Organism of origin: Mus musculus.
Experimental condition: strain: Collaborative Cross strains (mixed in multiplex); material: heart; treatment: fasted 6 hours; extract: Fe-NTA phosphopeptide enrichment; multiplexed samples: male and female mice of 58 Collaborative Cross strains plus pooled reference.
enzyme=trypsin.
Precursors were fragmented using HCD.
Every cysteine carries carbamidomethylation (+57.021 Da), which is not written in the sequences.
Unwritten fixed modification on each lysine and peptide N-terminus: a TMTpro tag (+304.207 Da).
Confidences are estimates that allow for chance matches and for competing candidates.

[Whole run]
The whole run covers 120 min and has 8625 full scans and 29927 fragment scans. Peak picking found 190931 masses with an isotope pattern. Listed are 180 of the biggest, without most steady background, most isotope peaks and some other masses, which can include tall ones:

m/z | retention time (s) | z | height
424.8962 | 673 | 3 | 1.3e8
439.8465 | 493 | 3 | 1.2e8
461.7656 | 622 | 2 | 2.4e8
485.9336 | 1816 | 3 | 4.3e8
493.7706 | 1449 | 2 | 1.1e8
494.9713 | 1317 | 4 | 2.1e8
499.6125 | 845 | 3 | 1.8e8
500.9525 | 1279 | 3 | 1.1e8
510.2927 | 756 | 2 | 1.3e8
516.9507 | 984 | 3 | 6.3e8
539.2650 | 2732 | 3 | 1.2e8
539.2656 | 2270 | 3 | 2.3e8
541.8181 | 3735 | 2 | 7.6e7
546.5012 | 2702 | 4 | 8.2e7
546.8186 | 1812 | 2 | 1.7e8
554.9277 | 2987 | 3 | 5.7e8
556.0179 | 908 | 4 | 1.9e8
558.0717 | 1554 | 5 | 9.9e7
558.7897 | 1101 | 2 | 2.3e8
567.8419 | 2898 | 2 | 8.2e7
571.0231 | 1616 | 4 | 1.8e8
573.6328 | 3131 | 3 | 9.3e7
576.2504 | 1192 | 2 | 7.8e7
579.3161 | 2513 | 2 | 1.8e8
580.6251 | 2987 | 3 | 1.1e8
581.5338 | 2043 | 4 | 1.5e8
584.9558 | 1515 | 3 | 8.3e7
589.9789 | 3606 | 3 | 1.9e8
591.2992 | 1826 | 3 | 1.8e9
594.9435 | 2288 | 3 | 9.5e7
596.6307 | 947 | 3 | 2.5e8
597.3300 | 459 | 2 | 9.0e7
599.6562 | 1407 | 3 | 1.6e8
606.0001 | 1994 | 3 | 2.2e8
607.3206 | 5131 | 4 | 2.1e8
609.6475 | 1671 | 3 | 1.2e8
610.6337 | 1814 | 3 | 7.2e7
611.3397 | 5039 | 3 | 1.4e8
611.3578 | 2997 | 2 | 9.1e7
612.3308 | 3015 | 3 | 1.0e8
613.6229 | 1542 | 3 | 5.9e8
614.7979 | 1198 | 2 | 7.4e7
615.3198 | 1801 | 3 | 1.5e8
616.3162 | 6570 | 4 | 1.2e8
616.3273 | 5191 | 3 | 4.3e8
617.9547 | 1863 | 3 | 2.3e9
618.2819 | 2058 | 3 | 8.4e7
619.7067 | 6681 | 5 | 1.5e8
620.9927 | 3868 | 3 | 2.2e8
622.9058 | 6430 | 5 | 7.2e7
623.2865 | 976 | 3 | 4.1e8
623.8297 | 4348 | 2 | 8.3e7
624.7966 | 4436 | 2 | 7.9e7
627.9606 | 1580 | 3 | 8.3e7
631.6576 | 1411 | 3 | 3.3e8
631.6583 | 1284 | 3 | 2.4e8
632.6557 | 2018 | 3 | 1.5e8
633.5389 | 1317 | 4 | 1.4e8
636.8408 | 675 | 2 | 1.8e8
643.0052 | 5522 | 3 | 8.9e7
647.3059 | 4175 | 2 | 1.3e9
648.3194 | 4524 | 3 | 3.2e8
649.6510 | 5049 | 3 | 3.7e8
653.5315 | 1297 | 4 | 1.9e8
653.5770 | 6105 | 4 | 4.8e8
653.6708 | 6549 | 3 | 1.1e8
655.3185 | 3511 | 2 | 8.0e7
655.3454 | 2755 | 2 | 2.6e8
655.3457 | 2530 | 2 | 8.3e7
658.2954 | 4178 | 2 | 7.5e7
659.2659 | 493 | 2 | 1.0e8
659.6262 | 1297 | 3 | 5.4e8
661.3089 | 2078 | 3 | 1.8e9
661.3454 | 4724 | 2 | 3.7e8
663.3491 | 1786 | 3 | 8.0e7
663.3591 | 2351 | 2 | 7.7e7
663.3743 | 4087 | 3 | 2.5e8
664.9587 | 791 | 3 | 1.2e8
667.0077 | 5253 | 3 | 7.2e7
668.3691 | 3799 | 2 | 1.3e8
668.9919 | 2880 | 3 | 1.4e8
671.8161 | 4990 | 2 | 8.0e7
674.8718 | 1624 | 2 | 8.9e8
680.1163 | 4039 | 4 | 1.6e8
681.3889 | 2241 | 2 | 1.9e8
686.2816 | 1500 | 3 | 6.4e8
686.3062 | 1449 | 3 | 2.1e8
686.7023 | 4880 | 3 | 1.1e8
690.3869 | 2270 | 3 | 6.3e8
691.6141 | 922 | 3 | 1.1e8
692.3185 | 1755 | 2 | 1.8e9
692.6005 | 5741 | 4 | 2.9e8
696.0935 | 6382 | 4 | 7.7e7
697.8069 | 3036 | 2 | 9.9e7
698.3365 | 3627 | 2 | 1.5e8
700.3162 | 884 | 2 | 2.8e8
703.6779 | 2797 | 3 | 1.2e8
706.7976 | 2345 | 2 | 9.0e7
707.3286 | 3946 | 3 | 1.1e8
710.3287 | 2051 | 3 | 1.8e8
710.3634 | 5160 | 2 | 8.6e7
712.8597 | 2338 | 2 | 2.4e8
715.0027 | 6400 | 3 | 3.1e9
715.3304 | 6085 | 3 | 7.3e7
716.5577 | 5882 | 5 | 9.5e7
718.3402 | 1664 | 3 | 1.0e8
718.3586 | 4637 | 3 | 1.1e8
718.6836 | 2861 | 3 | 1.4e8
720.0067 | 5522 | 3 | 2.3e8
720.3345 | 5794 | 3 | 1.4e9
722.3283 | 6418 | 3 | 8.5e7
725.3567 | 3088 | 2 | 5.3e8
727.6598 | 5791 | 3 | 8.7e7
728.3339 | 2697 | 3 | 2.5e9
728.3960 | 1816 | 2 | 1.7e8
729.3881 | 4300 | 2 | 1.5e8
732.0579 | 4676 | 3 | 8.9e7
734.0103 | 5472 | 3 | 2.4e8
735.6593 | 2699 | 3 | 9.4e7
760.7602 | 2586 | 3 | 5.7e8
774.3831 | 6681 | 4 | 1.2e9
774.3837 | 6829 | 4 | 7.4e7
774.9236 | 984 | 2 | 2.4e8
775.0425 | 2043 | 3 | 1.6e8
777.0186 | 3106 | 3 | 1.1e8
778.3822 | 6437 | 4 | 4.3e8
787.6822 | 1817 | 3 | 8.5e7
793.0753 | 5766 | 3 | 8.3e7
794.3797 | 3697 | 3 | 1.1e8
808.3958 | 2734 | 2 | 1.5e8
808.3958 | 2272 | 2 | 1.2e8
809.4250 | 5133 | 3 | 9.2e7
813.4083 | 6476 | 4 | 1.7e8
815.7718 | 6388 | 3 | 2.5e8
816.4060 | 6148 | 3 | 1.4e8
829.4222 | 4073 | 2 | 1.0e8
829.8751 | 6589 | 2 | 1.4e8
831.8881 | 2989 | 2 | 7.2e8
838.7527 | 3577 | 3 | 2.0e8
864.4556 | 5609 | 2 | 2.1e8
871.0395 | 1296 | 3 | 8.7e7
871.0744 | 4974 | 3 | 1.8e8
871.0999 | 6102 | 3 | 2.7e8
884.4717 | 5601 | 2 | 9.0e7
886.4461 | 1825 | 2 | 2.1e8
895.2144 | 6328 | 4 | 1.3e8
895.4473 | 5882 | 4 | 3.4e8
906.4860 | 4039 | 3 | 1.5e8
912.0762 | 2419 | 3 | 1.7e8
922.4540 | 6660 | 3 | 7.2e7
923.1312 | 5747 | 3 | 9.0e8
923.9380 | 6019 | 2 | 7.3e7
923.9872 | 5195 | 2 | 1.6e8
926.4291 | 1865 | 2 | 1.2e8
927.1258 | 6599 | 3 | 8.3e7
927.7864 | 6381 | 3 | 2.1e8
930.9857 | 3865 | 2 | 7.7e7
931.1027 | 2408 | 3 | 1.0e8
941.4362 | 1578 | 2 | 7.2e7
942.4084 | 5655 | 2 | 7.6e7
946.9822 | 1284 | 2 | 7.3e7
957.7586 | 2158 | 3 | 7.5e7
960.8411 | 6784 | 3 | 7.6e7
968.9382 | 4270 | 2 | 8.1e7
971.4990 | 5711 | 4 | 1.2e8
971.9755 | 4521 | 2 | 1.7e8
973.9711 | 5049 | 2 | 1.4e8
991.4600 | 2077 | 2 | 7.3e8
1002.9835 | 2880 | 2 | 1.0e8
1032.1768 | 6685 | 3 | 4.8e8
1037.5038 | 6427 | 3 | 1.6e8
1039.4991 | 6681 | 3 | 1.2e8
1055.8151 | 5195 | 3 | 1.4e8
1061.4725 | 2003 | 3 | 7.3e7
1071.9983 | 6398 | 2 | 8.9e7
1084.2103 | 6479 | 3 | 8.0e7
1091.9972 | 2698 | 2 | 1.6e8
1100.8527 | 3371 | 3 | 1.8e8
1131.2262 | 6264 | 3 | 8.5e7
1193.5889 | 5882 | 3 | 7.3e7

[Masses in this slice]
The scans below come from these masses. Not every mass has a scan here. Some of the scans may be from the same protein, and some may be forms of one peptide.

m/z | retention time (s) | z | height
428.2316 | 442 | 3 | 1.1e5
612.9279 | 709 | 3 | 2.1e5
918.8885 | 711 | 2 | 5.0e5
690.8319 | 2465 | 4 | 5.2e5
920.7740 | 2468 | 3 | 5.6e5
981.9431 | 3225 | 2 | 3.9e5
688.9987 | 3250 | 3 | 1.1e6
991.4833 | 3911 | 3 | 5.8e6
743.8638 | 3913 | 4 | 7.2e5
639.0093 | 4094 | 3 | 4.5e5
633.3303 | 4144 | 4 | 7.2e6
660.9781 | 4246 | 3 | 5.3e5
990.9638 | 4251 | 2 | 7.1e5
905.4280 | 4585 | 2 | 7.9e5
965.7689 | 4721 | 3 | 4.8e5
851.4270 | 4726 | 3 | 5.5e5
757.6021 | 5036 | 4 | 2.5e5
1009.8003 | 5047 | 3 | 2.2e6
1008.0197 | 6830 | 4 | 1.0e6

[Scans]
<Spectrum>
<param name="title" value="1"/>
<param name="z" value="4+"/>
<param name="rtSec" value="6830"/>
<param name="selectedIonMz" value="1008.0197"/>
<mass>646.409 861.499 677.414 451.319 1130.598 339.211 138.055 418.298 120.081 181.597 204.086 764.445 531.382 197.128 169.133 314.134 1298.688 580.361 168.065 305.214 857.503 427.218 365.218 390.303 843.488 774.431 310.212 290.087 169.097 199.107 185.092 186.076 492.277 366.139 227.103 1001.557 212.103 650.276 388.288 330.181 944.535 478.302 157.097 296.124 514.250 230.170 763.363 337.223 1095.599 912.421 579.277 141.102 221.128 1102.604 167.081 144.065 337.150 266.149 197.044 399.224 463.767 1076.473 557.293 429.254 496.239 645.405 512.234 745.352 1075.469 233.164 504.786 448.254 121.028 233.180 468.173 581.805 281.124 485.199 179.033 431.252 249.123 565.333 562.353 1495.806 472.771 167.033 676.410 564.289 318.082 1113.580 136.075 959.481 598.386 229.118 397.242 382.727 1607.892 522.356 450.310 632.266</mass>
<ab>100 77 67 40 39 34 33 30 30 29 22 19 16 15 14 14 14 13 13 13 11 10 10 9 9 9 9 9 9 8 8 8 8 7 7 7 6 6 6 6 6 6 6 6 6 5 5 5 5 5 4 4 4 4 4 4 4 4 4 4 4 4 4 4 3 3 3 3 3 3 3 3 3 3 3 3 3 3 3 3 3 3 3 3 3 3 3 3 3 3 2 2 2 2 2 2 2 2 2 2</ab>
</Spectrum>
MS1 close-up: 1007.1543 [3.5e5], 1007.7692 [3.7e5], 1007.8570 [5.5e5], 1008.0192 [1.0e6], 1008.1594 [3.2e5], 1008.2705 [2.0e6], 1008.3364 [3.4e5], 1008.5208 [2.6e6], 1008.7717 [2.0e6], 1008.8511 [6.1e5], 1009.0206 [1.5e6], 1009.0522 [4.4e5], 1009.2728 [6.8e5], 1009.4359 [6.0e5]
First choice: ILDPNSGEPAPVLSS[+79.9663]PTPTDLSTFLSFPSPEK - toss-up; ILDPNSGEPAPVLSSPT[+79.9663]PTDLSTFLSFPSPEK - long shot; ILDPNSGEPAPVLS[+79.9663]SPTPTDLSTFLSFPSPEK - long shot; ILDPNSGEPAPVLSSPTPTDLS[+79.9663]TFLSFPSPEK - long shot
Peak annotations, taking the likeliest candidate:
- 120.081: imm(F)
- 141.102: PA-CO internal
- 157.097: PS-CO internal
- 167.081: PS-H2O internal
- 169.097: PA internal
- 169.133: PV-CO internal
- 185.092: PS internal
- 197.128: PV internal
- 199.107: PT internal
- 212.103: PN internal
- 221.128: TF-CO internal
- 227.103: EP internal
- 229.118: LD internal
- 249.123: TF internal
- 266.149: PAP internal
- 296.124: PTD-H2O internal
- 305.214: tag ion
- 310.212: PVL internal
- 314.134: PTD internal
- 339.211: y3^2+
- 365.218: PAPV internal
- 382.727: y4^2+
- 390.303: a1
- 397.242: PVLS internal
- 418.298: b1
- 427.218: PTDL internal
- 431.252: y5^2+
- 451.319: y1
- 478.302: PAPVL internal
- 485.199: PNSGE internal
- 504.786: y6^2+
- 512.234: PTPTD internal
- 514.250: PTDLS internal
- 531.382: b2
- 562.353: y2-H2O
- 565.333: PAPVLS internal
- 580.361: y2
- 646.409: b3
- 677.414: y3
- 764.445: y4
- 843.488: y5-H2O
- 857.503: b5
- 861.499: y5
- 944.535: b6
- 1001.557: b7
- 1095.599: y7
- 1102.604: a8
- 1113.580: b8-NH3
- 1130.598: b8
- 1298.688: b10
- 1607.892: b13

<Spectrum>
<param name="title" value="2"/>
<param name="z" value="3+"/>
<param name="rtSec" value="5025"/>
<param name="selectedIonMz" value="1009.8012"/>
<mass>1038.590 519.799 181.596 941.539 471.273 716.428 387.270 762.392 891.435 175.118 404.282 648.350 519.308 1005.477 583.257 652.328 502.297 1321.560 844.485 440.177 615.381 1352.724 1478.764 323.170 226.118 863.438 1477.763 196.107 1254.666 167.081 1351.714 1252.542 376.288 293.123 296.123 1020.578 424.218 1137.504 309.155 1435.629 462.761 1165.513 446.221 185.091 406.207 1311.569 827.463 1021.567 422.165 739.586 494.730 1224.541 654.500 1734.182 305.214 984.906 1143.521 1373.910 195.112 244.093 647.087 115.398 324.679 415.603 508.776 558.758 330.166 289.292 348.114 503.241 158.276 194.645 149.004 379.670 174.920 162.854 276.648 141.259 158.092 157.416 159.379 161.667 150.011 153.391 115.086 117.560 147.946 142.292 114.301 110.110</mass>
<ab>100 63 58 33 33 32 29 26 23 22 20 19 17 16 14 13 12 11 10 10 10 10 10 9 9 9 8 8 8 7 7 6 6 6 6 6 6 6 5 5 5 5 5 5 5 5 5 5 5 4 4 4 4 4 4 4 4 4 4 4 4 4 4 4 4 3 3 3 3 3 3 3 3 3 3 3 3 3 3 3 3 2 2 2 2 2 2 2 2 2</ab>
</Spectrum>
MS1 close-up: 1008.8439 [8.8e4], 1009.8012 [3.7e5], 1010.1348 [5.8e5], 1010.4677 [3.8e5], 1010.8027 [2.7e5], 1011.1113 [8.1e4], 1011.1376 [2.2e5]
First choice: VDENENCSSLGS[+79.9663]PSEPPQTLDLVR - very likely; VDENENCSS[+79.9663]LGSPSEPPQTLDLVR - long shot
Peak annotations, taking the likeliest candidate:
- 158.092: y1-NH3
- 167.081: PS-H2O internal
- 175.118: y1
- 185.091: PS internal
- 195.112: PP internal
- 226.118: PQ internal
- 244.093: EN internal
- 305.214: tag ion
- 323.170: PPQ internal
- 330.166: TLD internal
- 376.288: a1
- 387.270: y3
- 404.282: b1
- 424.218: PPQT internal
- 462.761: y8-NH3^2+
- 471.273: y8^2+
- 502.297: y4
- 519.308: b2
- 519.799: y9^2+
- 615.381: y5
- 648.350: b3
- 652.328: PPQTLD internal
- 716.428: y6
- 762.392: b4
- 827.463: y7-NH3
- 844.485: y7
- 863.438: a5
- 891.435: b5
- 941.539: y8
- 1005.477: b6
- 1020.578: y9-H2O
- 1021.567: y9-NH3
- 1038.590: y9
- 1165.513: b7
- 1224.541: a8
- 1252.542: b8
- 1254.666: y11
- 1321.560: b9-H2O
- 1351.714: y12
- 1352.724: y12 M+1
- 1435.629: b10-NH3
- 1477.763: y14-H3PO4
- 1478.764: y14-H3PO4 M+1

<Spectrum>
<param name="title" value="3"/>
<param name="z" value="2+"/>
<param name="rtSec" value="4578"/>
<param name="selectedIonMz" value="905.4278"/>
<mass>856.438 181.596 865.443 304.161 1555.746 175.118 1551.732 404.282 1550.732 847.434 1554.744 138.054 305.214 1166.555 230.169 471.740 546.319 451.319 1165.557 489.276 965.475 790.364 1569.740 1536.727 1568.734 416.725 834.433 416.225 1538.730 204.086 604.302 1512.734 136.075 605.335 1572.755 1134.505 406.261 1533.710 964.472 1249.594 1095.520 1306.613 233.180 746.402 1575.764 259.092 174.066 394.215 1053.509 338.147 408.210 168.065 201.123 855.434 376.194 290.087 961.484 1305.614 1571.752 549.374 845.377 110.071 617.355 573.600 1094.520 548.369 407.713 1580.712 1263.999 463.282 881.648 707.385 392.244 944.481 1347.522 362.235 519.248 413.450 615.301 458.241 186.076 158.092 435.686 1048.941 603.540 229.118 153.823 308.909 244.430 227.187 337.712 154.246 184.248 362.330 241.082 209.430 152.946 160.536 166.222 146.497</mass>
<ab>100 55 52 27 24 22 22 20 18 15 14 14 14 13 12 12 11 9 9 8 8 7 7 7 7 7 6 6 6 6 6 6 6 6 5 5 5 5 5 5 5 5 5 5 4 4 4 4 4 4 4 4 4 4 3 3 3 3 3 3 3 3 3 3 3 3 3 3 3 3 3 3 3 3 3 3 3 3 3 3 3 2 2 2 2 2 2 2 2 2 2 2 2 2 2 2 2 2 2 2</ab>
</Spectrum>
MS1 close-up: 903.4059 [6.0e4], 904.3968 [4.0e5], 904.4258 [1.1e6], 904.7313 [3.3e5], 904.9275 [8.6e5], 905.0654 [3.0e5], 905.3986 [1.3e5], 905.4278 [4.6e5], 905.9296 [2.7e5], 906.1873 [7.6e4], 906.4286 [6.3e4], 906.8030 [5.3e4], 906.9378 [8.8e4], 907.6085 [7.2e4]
First choice: not identified

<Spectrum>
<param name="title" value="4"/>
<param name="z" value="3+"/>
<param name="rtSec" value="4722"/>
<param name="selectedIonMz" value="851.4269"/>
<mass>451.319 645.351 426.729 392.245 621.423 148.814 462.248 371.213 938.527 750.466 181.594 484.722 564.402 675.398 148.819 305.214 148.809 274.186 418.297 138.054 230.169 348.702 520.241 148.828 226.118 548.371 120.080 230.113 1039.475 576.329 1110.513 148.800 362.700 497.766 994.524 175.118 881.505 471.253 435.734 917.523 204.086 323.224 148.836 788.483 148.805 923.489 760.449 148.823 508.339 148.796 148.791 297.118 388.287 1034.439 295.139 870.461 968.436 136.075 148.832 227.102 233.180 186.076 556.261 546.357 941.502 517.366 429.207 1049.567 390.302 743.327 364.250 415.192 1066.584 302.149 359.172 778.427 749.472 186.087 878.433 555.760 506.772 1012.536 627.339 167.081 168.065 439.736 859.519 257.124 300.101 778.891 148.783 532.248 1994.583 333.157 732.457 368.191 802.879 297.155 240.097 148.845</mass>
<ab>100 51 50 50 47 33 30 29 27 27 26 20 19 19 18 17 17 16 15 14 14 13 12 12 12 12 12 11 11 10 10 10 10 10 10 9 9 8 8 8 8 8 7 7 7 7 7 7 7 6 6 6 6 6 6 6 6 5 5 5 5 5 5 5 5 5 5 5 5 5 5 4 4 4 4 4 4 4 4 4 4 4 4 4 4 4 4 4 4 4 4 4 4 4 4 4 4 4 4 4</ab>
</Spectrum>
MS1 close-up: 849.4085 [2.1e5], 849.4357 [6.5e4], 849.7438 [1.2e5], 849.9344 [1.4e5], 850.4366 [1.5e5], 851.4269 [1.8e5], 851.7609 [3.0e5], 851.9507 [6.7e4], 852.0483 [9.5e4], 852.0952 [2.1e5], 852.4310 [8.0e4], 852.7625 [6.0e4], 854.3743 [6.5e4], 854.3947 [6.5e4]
First choice: SPSS[+79.9663]PQAAFTQQGMEGIK - near certain
Peak annotations:
- 120.080: imm(F)
- 297.155: PQA internal
- 305.214: tag ion
- 364.250: a1
- 368.191: PQAA internal
- 392.245: b1
- 415.192: TQQG internal
- 451.319: y1
- 564.402: y2
- 576.329: b3
- 621.423: y3
- 645.351: b4-H3PO4
- 732.457: y4-H2O
- 743.327: b4
- 750.466: y4
- 870.461: b6-H3PO4
- 881.505: y5
- 938.527: y6
- 941.502: b7-H3PO4
- 968.436: b6
- 1012.536: b8-H3PO4
- 1039.475: b7
- 1049.567: y7-NH3
- 1066.584: y7
- 1110.513: b8

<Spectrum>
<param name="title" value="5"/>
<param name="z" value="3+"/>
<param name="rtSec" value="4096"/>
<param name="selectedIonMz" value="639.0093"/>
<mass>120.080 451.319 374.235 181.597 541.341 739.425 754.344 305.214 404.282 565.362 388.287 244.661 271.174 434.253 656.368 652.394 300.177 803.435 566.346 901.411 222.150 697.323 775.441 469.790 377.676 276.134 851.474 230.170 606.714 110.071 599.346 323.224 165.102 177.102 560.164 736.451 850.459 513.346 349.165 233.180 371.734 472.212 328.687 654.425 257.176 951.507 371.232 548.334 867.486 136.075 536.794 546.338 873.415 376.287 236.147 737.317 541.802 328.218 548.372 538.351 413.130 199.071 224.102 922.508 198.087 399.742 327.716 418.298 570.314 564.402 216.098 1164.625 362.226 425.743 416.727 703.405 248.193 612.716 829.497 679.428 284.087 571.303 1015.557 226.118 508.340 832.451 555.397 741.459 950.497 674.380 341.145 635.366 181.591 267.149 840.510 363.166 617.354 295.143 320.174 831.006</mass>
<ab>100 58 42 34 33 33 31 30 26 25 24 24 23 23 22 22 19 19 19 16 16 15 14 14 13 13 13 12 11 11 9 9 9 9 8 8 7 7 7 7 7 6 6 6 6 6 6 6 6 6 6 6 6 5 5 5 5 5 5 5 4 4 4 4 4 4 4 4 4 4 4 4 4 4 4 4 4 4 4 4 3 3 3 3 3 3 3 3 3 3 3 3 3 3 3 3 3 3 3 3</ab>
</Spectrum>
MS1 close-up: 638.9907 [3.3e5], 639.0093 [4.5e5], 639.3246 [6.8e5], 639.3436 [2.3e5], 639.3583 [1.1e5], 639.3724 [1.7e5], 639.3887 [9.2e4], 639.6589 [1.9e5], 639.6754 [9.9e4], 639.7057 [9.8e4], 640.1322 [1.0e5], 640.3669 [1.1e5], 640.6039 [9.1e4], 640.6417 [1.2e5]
First choice: VHISGS[+79.9663]VDGLDK - near certain
Peak annotations:
- 110.071: imm(H)
- 271.174: b2^2+
- 305.214: tag ion
- 327.716: b3^2+
- 362.226: b4-H2O^2+
- 371.232: b4^2+
- 376.287: a1
- 399.742: b5^2+
- 404.282: b1
- 434.253: b6-H3PO4^2+
- 451.319: y1
- 513.346: a2
- 541.341: b2
- 548.334: y2-H2O
- 566.346: y2
- 654.425: b3
- 679.428: y3
- 736.451: y4
- 741.459: b4
- 851.474: y5

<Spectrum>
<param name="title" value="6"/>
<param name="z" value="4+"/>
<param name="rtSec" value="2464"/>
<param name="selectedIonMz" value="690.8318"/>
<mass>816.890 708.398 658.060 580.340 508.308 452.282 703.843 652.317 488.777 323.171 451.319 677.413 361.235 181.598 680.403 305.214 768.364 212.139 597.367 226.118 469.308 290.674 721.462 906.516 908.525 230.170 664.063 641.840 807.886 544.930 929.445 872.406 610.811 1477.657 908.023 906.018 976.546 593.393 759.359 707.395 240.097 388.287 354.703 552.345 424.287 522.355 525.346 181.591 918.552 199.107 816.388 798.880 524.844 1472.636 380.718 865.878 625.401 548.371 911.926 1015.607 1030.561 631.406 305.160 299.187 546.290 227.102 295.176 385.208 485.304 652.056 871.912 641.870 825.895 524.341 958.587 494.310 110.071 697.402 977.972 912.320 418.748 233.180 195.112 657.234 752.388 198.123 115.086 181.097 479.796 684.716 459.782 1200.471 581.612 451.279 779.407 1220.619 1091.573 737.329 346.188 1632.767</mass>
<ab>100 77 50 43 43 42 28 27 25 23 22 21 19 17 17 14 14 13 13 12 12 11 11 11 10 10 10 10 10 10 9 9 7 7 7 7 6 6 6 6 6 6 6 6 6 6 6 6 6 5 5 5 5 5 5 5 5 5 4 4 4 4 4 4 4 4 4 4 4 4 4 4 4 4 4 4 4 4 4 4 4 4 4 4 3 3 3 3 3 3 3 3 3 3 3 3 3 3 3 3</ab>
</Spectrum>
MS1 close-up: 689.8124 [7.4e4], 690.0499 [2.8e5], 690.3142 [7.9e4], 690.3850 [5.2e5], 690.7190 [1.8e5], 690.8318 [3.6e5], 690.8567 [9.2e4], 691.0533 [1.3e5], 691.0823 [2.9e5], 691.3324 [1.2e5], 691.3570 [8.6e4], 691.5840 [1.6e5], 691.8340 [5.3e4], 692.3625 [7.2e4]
First choice: FQQPPQPEGEEDAS[+79.9663]DGGRK - near certain
Peak annotations:
- 195.112: PP internal
- 198.123: QP-CO internal
- 199.107: PE-CO internal
- 226.118: QP internal
- 227.102: PE internal
- 305.214: tag ion
- 323.171: QPP internal
- 361.235: y4^2+
- 418.748: y5^2+
- 424.287: a1
- 451.319: y1
- 452.282: b1
- 488.777: y7-H3PO4^2+
- 546.290: y8-H3PO4^2+
- 552.345: a2
- 580.340: b2
- 610.811: y9-H3PO4^2+
- 657.234: PEGEED internal
- 680.403: a3
- 703.843: y11-H3PO4^2+
- 708.398: b3
- 721.462: y4
- 768.364: y12-H3PO4^2+
- 816.890: y13-H3PO4^2+
- 865.878: y13^2+
- 929.445: y15-H3PO4^2+
- 976.546: y7-H3PO4
- 977.972: y16-H3PO4^2+
- 1030.561: b6
- 1091.573: y8-H3PO4
- 1220.619: y9-H3PO4
- 1632.767: y13-H3PO4

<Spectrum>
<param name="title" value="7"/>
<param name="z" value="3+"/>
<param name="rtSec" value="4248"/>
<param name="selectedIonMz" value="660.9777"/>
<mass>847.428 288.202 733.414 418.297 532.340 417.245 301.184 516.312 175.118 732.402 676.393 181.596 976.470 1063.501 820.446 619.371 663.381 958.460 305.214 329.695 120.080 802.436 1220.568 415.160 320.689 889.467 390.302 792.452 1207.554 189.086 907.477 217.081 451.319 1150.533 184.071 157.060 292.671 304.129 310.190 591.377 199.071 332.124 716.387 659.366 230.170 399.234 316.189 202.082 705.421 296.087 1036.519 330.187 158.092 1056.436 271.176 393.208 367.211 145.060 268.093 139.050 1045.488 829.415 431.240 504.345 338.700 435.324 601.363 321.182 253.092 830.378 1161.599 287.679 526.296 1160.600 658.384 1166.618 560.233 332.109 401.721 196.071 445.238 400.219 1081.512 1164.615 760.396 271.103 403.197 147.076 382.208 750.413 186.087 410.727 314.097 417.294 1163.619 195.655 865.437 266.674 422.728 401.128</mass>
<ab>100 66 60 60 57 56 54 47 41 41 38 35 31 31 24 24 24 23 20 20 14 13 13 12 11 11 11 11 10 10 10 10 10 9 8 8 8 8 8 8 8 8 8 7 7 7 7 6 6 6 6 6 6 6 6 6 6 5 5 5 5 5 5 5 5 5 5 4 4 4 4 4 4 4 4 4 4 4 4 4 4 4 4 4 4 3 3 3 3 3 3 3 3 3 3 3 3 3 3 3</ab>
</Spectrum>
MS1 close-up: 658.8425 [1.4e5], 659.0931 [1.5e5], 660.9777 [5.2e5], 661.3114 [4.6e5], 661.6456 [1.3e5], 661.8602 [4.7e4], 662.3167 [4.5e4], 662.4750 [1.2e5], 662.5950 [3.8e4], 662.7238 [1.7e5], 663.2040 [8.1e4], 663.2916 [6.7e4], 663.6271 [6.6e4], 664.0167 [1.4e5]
First choice: LNSGGSSEDS[+79.9663]FVEIR - near certain
Peak annotations:
- 120.080: imm(F)
- 145.060: SG internal
- 158.092: y1-NH3
- 175.118: y1
- 184.071: NS-H2O internal
- 189.086: SE-CO internal
- 199.071: SE-H2O internal
- 202.082: NS internal
- 217.081: SE internal
- 271.176: y2-NH3
- 288.202: y2
- 305.214: tag ion
- 314.097: SED-H2O internal
- 332.109: SED internal
- 390.302: a1
- 399.234: y3-H2O
- 400.219: y3-NH3
- 417.245: y3
- 418.297: b1
- 504.345: a2
- 516.312: y4
- 532.340: b2
- 591.377: a3
- 601.363: b3-H2O
- 619.371: b3
- 658.384: b4-H2O
- 659.366: b4-NH3
- 663.381: y5
- 676.393: b4
- 705.421: a5
- 716.387: b5-NH3
- 732.402: y6-H3PO4
- 733.414: b5
- 792.452: a6
- 802.436: b6-H2O
- 820.446: b6
- 830.378: y6
- 847.428: y7-H3PO4
- 889.467: b7-H2O
- 907.477: b7
- 976.470: y8-H3PO4
- 1036.519: b8
- 1056.436: y8-H2O
- 1063.501: y9-H3PO4
- 1150.533: y10-H3PO4
- 1207.554: y11-H3PO4
- 1220.568: b10-H3PO4

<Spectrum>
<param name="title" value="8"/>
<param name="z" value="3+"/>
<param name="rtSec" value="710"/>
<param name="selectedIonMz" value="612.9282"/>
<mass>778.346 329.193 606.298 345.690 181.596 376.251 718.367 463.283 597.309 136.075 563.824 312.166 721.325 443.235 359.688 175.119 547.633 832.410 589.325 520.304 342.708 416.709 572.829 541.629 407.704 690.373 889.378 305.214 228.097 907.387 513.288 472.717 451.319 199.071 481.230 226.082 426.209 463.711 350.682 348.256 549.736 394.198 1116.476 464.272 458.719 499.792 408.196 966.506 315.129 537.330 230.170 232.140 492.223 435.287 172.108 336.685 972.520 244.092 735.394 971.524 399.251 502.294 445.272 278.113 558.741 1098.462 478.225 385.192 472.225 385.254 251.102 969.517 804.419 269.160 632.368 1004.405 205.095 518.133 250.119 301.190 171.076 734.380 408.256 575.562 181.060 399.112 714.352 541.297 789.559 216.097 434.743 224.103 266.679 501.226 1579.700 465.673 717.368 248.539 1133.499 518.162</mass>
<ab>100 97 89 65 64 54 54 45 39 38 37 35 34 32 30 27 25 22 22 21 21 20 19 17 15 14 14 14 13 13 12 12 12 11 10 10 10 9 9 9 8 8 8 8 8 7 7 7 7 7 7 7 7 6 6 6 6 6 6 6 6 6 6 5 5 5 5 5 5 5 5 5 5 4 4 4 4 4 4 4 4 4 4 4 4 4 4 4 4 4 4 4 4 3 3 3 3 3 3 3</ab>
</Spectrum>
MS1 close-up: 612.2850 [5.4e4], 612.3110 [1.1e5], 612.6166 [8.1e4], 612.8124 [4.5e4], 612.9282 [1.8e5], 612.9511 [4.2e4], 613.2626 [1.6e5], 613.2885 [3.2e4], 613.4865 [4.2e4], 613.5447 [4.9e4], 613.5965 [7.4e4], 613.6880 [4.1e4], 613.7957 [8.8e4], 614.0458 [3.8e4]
First choice: ASGS[+79.9663]ENEGDYNPGR - near certain
Peak annotations:
- 136.075: imm(Y)
- 175.119: y1
- 216.097: EN-CO internal
- 226.082: EN-H2O internal
- 232.140: y2
- 244.092: EN internal
- 250.119: YN-CO internal
- 278.113: YN internal
- 305.214: tag ion
- 312.166: y3-NH3
- 329.193: y3
- 348.256: a1
- 376.251: b1
- 426.209: y4-NH3
- 435.287: a2
- 443.235: y4
- 445.272: b2-H2O
- 463.283: b2
- 502.294: b3-H2O
- 520.304: b3
- 589.325: b4-H3PO4
- 606.298: y5
- 718.367: b5-H3PO4
- 721.325: y6
- 778.346: y7
- 832.410: b6-H3PO4
- 889.378: y8-H2O
- 907.387: y8
- 1004.405: y9-NH3
- 1133.499: b9-H3PO4

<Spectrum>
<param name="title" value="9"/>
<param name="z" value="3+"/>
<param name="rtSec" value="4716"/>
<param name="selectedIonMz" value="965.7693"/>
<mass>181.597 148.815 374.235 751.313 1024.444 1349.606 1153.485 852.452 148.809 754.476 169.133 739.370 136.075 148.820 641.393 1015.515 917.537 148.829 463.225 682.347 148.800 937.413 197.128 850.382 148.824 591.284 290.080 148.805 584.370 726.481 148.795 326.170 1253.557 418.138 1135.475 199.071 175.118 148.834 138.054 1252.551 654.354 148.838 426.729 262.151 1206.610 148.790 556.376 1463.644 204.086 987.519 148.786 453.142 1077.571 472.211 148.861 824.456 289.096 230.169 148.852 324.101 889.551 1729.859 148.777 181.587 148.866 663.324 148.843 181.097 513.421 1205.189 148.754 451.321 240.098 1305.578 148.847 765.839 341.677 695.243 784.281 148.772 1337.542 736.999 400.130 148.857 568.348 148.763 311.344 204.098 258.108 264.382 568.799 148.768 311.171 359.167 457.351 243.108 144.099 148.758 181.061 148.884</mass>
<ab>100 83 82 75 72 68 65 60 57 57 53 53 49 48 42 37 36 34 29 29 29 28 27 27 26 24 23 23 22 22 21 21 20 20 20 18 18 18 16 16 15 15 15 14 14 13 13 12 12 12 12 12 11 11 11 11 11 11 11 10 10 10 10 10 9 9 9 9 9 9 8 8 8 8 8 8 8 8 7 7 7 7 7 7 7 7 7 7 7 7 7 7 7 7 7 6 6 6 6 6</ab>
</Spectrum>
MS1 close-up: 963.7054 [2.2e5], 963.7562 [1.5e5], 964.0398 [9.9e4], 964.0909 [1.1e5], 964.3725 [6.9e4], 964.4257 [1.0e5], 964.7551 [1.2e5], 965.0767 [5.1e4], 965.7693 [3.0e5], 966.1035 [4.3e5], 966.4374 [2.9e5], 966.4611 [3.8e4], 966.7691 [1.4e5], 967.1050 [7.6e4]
First choice: S[+79.9663]PLGLYCEQNPVESSVCQSNSR - near certain
Peak annotations:
- 136.075: imm(Y)
- 169.133: PV-CO internal
- 175.118: y1
- 197.128: PV internal
- 240.098: EQ-H2O internal
- 243.108: QN internal
- 258.108: EQ internal
- 262.151: y2
- 289.096: CQ internal
- 290.080: CE internal
- 311.171: NPV internal
- 324.101: YC internal
- 326.170: PVE internal
- 359.167: y3-NH3
- 400.130: CEQ-H2O internal
- 418.138: CEQ internal
- 453.142: YCE internal
- 463.225: y4
- 472.211: b1
- 584.370: b3-H3PO4
- 591.284: y5
- 641.393: b4-H3PO4
- 654.354: a3
- 682.347: b3
- 739.370: b4
- 751.313: y6
- 754.476: b5-H3PO4
- 824.456: a5
- 850.382: y7
- 852.452: b5
- 917.537: b6-H3PO4
- 937.413: y8
- 987.519: a6
- 1015.515: b6
- 1024.444: y9
- 1077.571: b7-H3PO4
- 1135.475: y10-H2O
- 1153.485: y10
- 1206.610: b8-H3PO4
- 1252.551: y11
- 1253.557: y11 M+1
- 1349.606: y12
- 1463.644: y13

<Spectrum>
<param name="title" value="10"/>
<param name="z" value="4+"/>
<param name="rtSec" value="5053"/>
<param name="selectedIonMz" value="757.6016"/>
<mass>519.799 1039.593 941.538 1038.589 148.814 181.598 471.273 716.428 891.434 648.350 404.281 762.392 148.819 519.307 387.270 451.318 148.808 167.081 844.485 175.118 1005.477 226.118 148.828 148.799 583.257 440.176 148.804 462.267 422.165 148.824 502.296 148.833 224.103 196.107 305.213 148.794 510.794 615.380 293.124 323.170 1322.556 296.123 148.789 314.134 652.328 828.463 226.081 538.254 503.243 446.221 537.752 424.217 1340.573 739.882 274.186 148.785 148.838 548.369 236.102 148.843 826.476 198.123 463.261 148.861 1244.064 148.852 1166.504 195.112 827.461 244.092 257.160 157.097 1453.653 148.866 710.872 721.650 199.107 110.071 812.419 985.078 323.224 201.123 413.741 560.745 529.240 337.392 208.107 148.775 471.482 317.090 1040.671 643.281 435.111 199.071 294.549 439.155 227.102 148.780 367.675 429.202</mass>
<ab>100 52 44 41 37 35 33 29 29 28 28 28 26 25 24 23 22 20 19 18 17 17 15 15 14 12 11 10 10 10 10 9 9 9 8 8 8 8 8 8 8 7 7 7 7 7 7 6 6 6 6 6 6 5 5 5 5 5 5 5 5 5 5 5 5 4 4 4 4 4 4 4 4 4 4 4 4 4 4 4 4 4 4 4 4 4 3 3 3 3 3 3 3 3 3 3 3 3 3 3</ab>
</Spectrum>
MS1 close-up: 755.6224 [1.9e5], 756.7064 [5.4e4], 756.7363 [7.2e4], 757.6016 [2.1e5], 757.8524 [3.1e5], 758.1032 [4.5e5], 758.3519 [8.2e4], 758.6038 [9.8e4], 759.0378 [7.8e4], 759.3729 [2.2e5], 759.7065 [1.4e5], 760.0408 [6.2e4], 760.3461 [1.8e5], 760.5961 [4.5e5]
Same neutral mass as scan 2, at another charge and at about the same time. Shared peaks include scan 2's y4, y5, y6, y7, y8, y8^2+, y9 and y9^2+.
First choice: VDENENCSSLGS[+79.9663]PSEPPQTLDLVR - likely; VDENENCSSLGSPS[+79.9663]EPPQTLDLVR - long shot
Peak annotations, taking the likeliest candidate:
- 175.118: y1
- 195.112: PP internal
- 198.123: PQ-CO internal
- 199.107: EP-CO internal
- 201.123: SL internal
- 226.081: EN-H2O internal
- 226.118: PQ internal
- 227.102: EP internal
- 244.092: EN internal
- 257.160: y2-NH3
- 274.186: y2
- 296.123: PSE-H2O internal
- 305.213: tag ion
- 314.134: PSE internal
- 323.170: PPQ internal
- 387.270: y3
- 404.281: b1
- 413.741: y7-H2O^2+
- 424.217: PPQT internal
- 462.267: y8-H2O^2+
- 471.273: y8^2+
- 502.296: y4
- 510.794: y9-H2O^2+
- 519.307: b2
- 519.799: y9^2+
- 615.380: y5
- 648.350: b3
- 652.328: PPQTLD internal
- 710.872: y13-H3PO4^2+
- 716.428: y6
- 762.392: b4
- 826.476: y7-H2O
- 827.461: y7-NH3
- 844.485: y7
- 891.434: b5
- 941.538: y8
- 1005.477: b6
- 1038.589: y9
- 1039.593: y9 M+1

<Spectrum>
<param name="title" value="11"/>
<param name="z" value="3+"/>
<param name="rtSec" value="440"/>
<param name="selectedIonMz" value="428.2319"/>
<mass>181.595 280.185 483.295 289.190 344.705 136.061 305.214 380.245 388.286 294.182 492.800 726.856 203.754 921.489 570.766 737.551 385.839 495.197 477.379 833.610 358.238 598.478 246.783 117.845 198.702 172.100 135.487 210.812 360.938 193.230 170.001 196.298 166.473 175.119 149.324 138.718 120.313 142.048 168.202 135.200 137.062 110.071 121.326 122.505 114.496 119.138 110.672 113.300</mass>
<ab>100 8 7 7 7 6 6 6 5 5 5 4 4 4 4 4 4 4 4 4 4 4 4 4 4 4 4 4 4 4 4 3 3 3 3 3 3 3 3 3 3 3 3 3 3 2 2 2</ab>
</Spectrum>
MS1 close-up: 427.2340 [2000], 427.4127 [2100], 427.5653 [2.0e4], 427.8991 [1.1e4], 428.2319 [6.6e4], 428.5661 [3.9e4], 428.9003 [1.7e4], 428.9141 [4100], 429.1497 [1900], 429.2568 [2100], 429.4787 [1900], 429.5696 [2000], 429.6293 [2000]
First choice: unknown

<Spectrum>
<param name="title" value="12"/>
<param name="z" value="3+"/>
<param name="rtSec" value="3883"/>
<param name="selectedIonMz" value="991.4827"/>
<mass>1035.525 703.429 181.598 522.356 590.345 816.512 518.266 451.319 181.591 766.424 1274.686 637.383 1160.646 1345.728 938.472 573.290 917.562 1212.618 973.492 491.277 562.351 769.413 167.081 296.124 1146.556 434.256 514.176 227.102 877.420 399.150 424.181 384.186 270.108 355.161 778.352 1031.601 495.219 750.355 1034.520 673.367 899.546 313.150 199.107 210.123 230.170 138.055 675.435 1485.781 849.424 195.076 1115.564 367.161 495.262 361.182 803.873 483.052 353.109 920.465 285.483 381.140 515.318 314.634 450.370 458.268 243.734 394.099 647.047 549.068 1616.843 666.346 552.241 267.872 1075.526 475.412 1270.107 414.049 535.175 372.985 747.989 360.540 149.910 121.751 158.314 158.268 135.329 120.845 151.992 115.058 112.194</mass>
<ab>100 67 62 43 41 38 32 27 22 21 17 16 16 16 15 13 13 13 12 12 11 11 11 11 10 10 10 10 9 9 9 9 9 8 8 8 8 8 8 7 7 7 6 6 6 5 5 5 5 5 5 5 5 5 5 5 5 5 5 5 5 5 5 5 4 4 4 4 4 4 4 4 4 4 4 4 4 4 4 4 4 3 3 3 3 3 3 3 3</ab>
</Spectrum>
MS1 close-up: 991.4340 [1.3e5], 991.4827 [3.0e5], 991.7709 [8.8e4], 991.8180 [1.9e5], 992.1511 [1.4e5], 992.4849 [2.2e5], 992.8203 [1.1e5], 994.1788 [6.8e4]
First choice: EGVILTNENAAS[+79.9663]PEQPGDEDAK - near certain
Peak annotations:
- 199.107: PE-CO internal
- 227.102: PE internal
- 270.108: PGD internal
- 355.161: PEQ internal
- 394.099: S[+79.9663]PE internal
- 399.150: PGDE internal
- 434.256: b1
- 451.319: y1
- 491.277: b2
- 514.176: PGDED internal
- 518.266: y7^2+
- 522.356: y2
- 562.351: a3
- 573.290: y8-H2O^2+
- 590.345: b3
- 637.383: y3
- 675.435: a4
- 703.429: b4
- 766.424: y4
- 816.512: b5
- 899.546: b6-H2O
- 917.562: b6
- 920.465: y6-H2O
- 938.472: y6
- 1031.601: b7
- 1035.525: y7
- 1146.556: y8-NH3
- 1160.646: b8
- 1274.686: b9
- 1345.728: b10
- 1485.781: b12-H3PO4

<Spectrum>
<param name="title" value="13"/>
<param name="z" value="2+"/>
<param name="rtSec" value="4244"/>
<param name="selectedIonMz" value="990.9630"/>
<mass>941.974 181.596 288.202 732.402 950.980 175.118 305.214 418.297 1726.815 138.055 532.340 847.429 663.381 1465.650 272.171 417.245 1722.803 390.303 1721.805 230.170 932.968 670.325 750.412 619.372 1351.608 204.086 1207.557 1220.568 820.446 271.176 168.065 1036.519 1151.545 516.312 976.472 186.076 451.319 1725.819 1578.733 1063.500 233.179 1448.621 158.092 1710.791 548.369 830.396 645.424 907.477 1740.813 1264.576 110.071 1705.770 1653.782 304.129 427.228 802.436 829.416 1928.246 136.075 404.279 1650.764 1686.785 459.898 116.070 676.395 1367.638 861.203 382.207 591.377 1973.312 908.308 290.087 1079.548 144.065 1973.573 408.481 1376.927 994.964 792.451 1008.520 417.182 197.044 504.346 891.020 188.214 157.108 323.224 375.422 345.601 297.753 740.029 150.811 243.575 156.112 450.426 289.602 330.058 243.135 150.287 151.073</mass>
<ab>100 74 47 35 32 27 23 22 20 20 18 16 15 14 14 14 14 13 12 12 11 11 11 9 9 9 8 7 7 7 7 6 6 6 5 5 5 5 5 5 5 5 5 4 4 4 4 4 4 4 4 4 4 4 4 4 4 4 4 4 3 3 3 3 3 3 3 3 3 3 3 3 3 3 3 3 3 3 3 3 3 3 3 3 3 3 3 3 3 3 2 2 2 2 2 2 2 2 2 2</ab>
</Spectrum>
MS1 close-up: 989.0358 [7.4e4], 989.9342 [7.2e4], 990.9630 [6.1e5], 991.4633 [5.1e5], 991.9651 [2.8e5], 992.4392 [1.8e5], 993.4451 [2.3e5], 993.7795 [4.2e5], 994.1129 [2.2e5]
The same neutral mass as scan 7, at another charge and at about the same time. Shared peaks include that scan's b6, b7, b8, y1, y2, y3, y4 and y5.
First choice: LNSGGSSEDS[+79.9663]FVEIR - near certain
Peak annotations:
- 157.108: y1-H2O
- 158.092: y1-NH3
- 175.118: y1
- 243.135: EI internal
- 271.176: y2-NH3
- 288.202: y2
- 305.214: tag ion
- 390.303: a1
- 417.245: y3
- 418.297: b1
- 504.346: a2
- 516.312: y4
- 532.340: b2
- 591.377: a3
- 619.372: b3
- 663.381: y5
- 676.395: b4
- 732.402: y6-H3PO4
- 792.451: a6
- 802.436: b6-H2O
- 820.446: b6
- 847.429: y7-H3PO4
- 907.477: b7
- 941.974: precursor-H3PO4^2+
- 976.472: y8-H3PO4
- 1008.520: a8
- 1036.519: b8
- 1063.500: y9-H3PO4
- 1151.545: b9
- 1207.557: y11-H3PO4
- 1220.568: b10-H3PO4
- 1264.576: y12-H3PO4
- 1351.608: y13-H3PO4
- 1367.638: b11-H3PO4
- 1465.650: y14-H3PO4

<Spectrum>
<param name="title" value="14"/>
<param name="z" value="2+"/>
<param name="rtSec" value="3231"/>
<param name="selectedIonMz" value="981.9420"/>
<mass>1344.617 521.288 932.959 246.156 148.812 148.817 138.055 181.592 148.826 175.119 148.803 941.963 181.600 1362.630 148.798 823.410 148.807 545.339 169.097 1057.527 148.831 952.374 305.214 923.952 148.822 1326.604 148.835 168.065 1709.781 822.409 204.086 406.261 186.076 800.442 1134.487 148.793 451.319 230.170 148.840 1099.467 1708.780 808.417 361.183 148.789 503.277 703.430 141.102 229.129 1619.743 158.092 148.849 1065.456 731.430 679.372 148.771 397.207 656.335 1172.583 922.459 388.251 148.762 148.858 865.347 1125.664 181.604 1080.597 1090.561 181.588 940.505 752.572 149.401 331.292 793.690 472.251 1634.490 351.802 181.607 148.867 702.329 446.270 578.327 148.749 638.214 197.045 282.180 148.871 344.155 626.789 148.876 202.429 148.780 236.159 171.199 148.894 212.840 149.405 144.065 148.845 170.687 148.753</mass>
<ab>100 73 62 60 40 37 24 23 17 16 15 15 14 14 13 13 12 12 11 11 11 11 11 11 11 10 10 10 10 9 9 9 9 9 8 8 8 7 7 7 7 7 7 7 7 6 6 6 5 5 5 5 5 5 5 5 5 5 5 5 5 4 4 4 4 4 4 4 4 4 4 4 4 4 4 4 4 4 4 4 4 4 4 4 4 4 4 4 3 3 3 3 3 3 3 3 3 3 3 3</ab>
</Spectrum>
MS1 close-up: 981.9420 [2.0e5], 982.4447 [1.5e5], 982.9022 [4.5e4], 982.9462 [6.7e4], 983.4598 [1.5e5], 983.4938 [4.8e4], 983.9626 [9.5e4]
First choice: TDPIS[+79.9663]LSNCTEDAR - near certain
Peak annotations:
- 158.092: y1-NH3
- 175.119: y1
- 229.129: y2-NH3
- 246.156: y2
- 305.214: tag ion
- 344.155: y3-NH3
- 361.183: y3
- 406.261: b1
- 503.277: b2-H2O
- 521.288: b2
- 703.430: a4
- 731.430: b4
- 800.442: b5-H3PO4
- 865.347: y7
- 932.959: precursor-H3PO4^2+
- 952.374: y8
- 1065.456: y9
- 1134.487: y10-H3PO4
- 1344.617: y12-H3PO4
- 1619.743: b12-H3PO4

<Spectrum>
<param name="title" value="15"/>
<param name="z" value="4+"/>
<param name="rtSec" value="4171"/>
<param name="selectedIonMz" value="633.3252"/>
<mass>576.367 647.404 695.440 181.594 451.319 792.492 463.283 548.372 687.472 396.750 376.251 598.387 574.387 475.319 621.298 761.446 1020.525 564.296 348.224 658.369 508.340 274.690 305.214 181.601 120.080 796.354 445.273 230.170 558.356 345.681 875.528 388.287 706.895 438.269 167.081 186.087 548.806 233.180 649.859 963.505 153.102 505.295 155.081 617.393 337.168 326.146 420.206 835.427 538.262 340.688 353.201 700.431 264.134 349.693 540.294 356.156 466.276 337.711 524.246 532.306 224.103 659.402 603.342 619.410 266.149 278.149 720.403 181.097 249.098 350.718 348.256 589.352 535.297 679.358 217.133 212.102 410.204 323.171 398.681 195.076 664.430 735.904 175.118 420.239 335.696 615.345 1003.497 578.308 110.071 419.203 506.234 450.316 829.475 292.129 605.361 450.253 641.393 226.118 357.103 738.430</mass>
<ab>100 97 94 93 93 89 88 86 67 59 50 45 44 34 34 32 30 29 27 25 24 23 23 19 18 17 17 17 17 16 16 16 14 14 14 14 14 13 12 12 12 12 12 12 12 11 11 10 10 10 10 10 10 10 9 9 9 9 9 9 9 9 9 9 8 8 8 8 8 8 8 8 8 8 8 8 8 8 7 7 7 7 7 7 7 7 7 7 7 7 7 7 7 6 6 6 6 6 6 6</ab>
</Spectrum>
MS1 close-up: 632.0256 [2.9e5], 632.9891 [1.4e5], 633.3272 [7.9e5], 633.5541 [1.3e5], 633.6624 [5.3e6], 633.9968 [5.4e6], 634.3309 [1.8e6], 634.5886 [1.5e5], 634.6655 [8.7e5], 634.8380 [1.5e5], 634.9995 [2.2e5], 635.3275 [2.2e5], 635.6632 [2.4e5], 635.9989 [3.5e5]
First choice: ASIANSDGPPAGSQT[+79.9663]PPFK - very likely
Peak annotations:
- 120.080: imm(F)
- 155.081: GP internal
- 186.087: AN internal
- 226.118: PAG internal
- 266.149: PPA internal
- 305.214: tag ion
- 323.171: GPPA internal
- 348.224: y3^2+
- 348.256: a1
- 376.251: b1
- 396.750: y4^2+
- 410.204: PPAGS internal
- 438.269: y5-H3PO4^2+
- 445.273: b2-H2O
- 451.319: y1
- 463.283: b2
- 538.262: PPAGSQ internal
- 548.372: a3
- 558.356: b3-H2O
- 576.367: b3
- 598.387: y2
- 619.410: a4
- 647.404: b4
- 658.369: y10-H3PO4^2+
- 695.440: y3
- 706.895: y11-H3PO4^2+
- 761.446: b5
- 792.492: y4
- 875.528: y5-H3PO4
- 963.505: b7
- 1003.497: b8-NH3
- 1020.525: b8

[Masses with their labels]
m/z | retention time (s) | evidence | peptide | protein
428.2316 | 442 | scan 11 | unknown | -
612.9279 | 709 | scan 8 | ASGS[+79.9663]ENEGDYNPGR | Top2b
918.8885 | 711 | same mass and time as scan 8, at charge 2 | ASGS[+79.9663]ENEGDYNPGR | Top2b
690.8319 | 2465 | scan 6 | FQQPPQPEGEEDAS[+79.9663]DGGRK | Nsun2
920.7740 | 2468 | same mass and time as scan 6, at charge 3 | FQQPPQPEGEEDAS[+79.9663]DGGRK | Nsun2
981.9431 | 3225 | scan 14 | TDPIS[+79.9663]LSNCTEDAR | Optn
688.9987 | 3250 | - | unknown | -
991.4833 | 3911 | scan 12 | EGVILTNENAAS[+79.9663]PEQPGDEDAK | Nsun2
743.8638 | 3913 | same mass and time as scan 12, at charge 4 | EGVILTNENAAS[+79.9663]PEQPGDEDAK | Nsun2
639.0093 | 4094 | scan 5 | VHISGS[+79.9663]VDGLDK | Phactr2
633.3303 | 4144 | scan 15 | ASIANSDGPPAGSQT[+79.9663]PPFK | Phactr2
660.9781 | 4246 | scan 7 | LNSGGSSEDS[+79.9663]FVEIR | Optn
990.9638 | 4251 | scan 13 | LNSGGSSEDS[+79.9663]FVEIR | Optn
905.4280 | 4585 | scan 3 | unknown | -
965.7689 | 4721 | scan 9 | S[+79.9663]PLGLYCEQNPVESSVCQSNSR | Ncoa3
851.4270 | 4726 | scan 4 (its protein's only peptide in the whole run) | SPSS[+79.9663]PQAAFTQQGMEGIK | Tbx5 (rests on one peptide)
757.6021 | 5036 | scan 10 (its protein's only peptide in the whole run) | VDENENCSSLGS[+79.9663]PSEPPQTLDLVR (site uncertain) | Rprd1a (rests on one peptide)
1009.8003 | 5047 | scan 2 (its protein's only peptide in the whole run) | VDENENCSSLGS[+79.9663]PSEPPQTLDLVR (site uncertain) | Rprd1a (rests on one peptide)
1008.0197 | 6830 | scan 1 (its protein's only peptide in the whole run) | ILDPNSGEPAPVLSS[+79.9663]PTPTDLSTFLSFPSPEK (site uncertain) | Rangap1 (rests on one peptide)

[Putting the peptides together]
- Scans 5 and 15: 2 peptides of Phosphatase and actin regulator (Phactr2, Q91VK6). These scans cover residues 116-146 of its 673 residues.
- Scans 6 and 12: 2 peptides of RNA cytosine C(5)-methyltransferase NSUN2 (Nsun2, Q1HFZ0). These scans cover residues 10-28 and 712-733 of its 757 residues.
- Scans 7, 13 and 14: 2 peptides of Optineurin (Optn, Q8K3K8). These scans cover residues 178-192 and 214-227 of its 584 residues.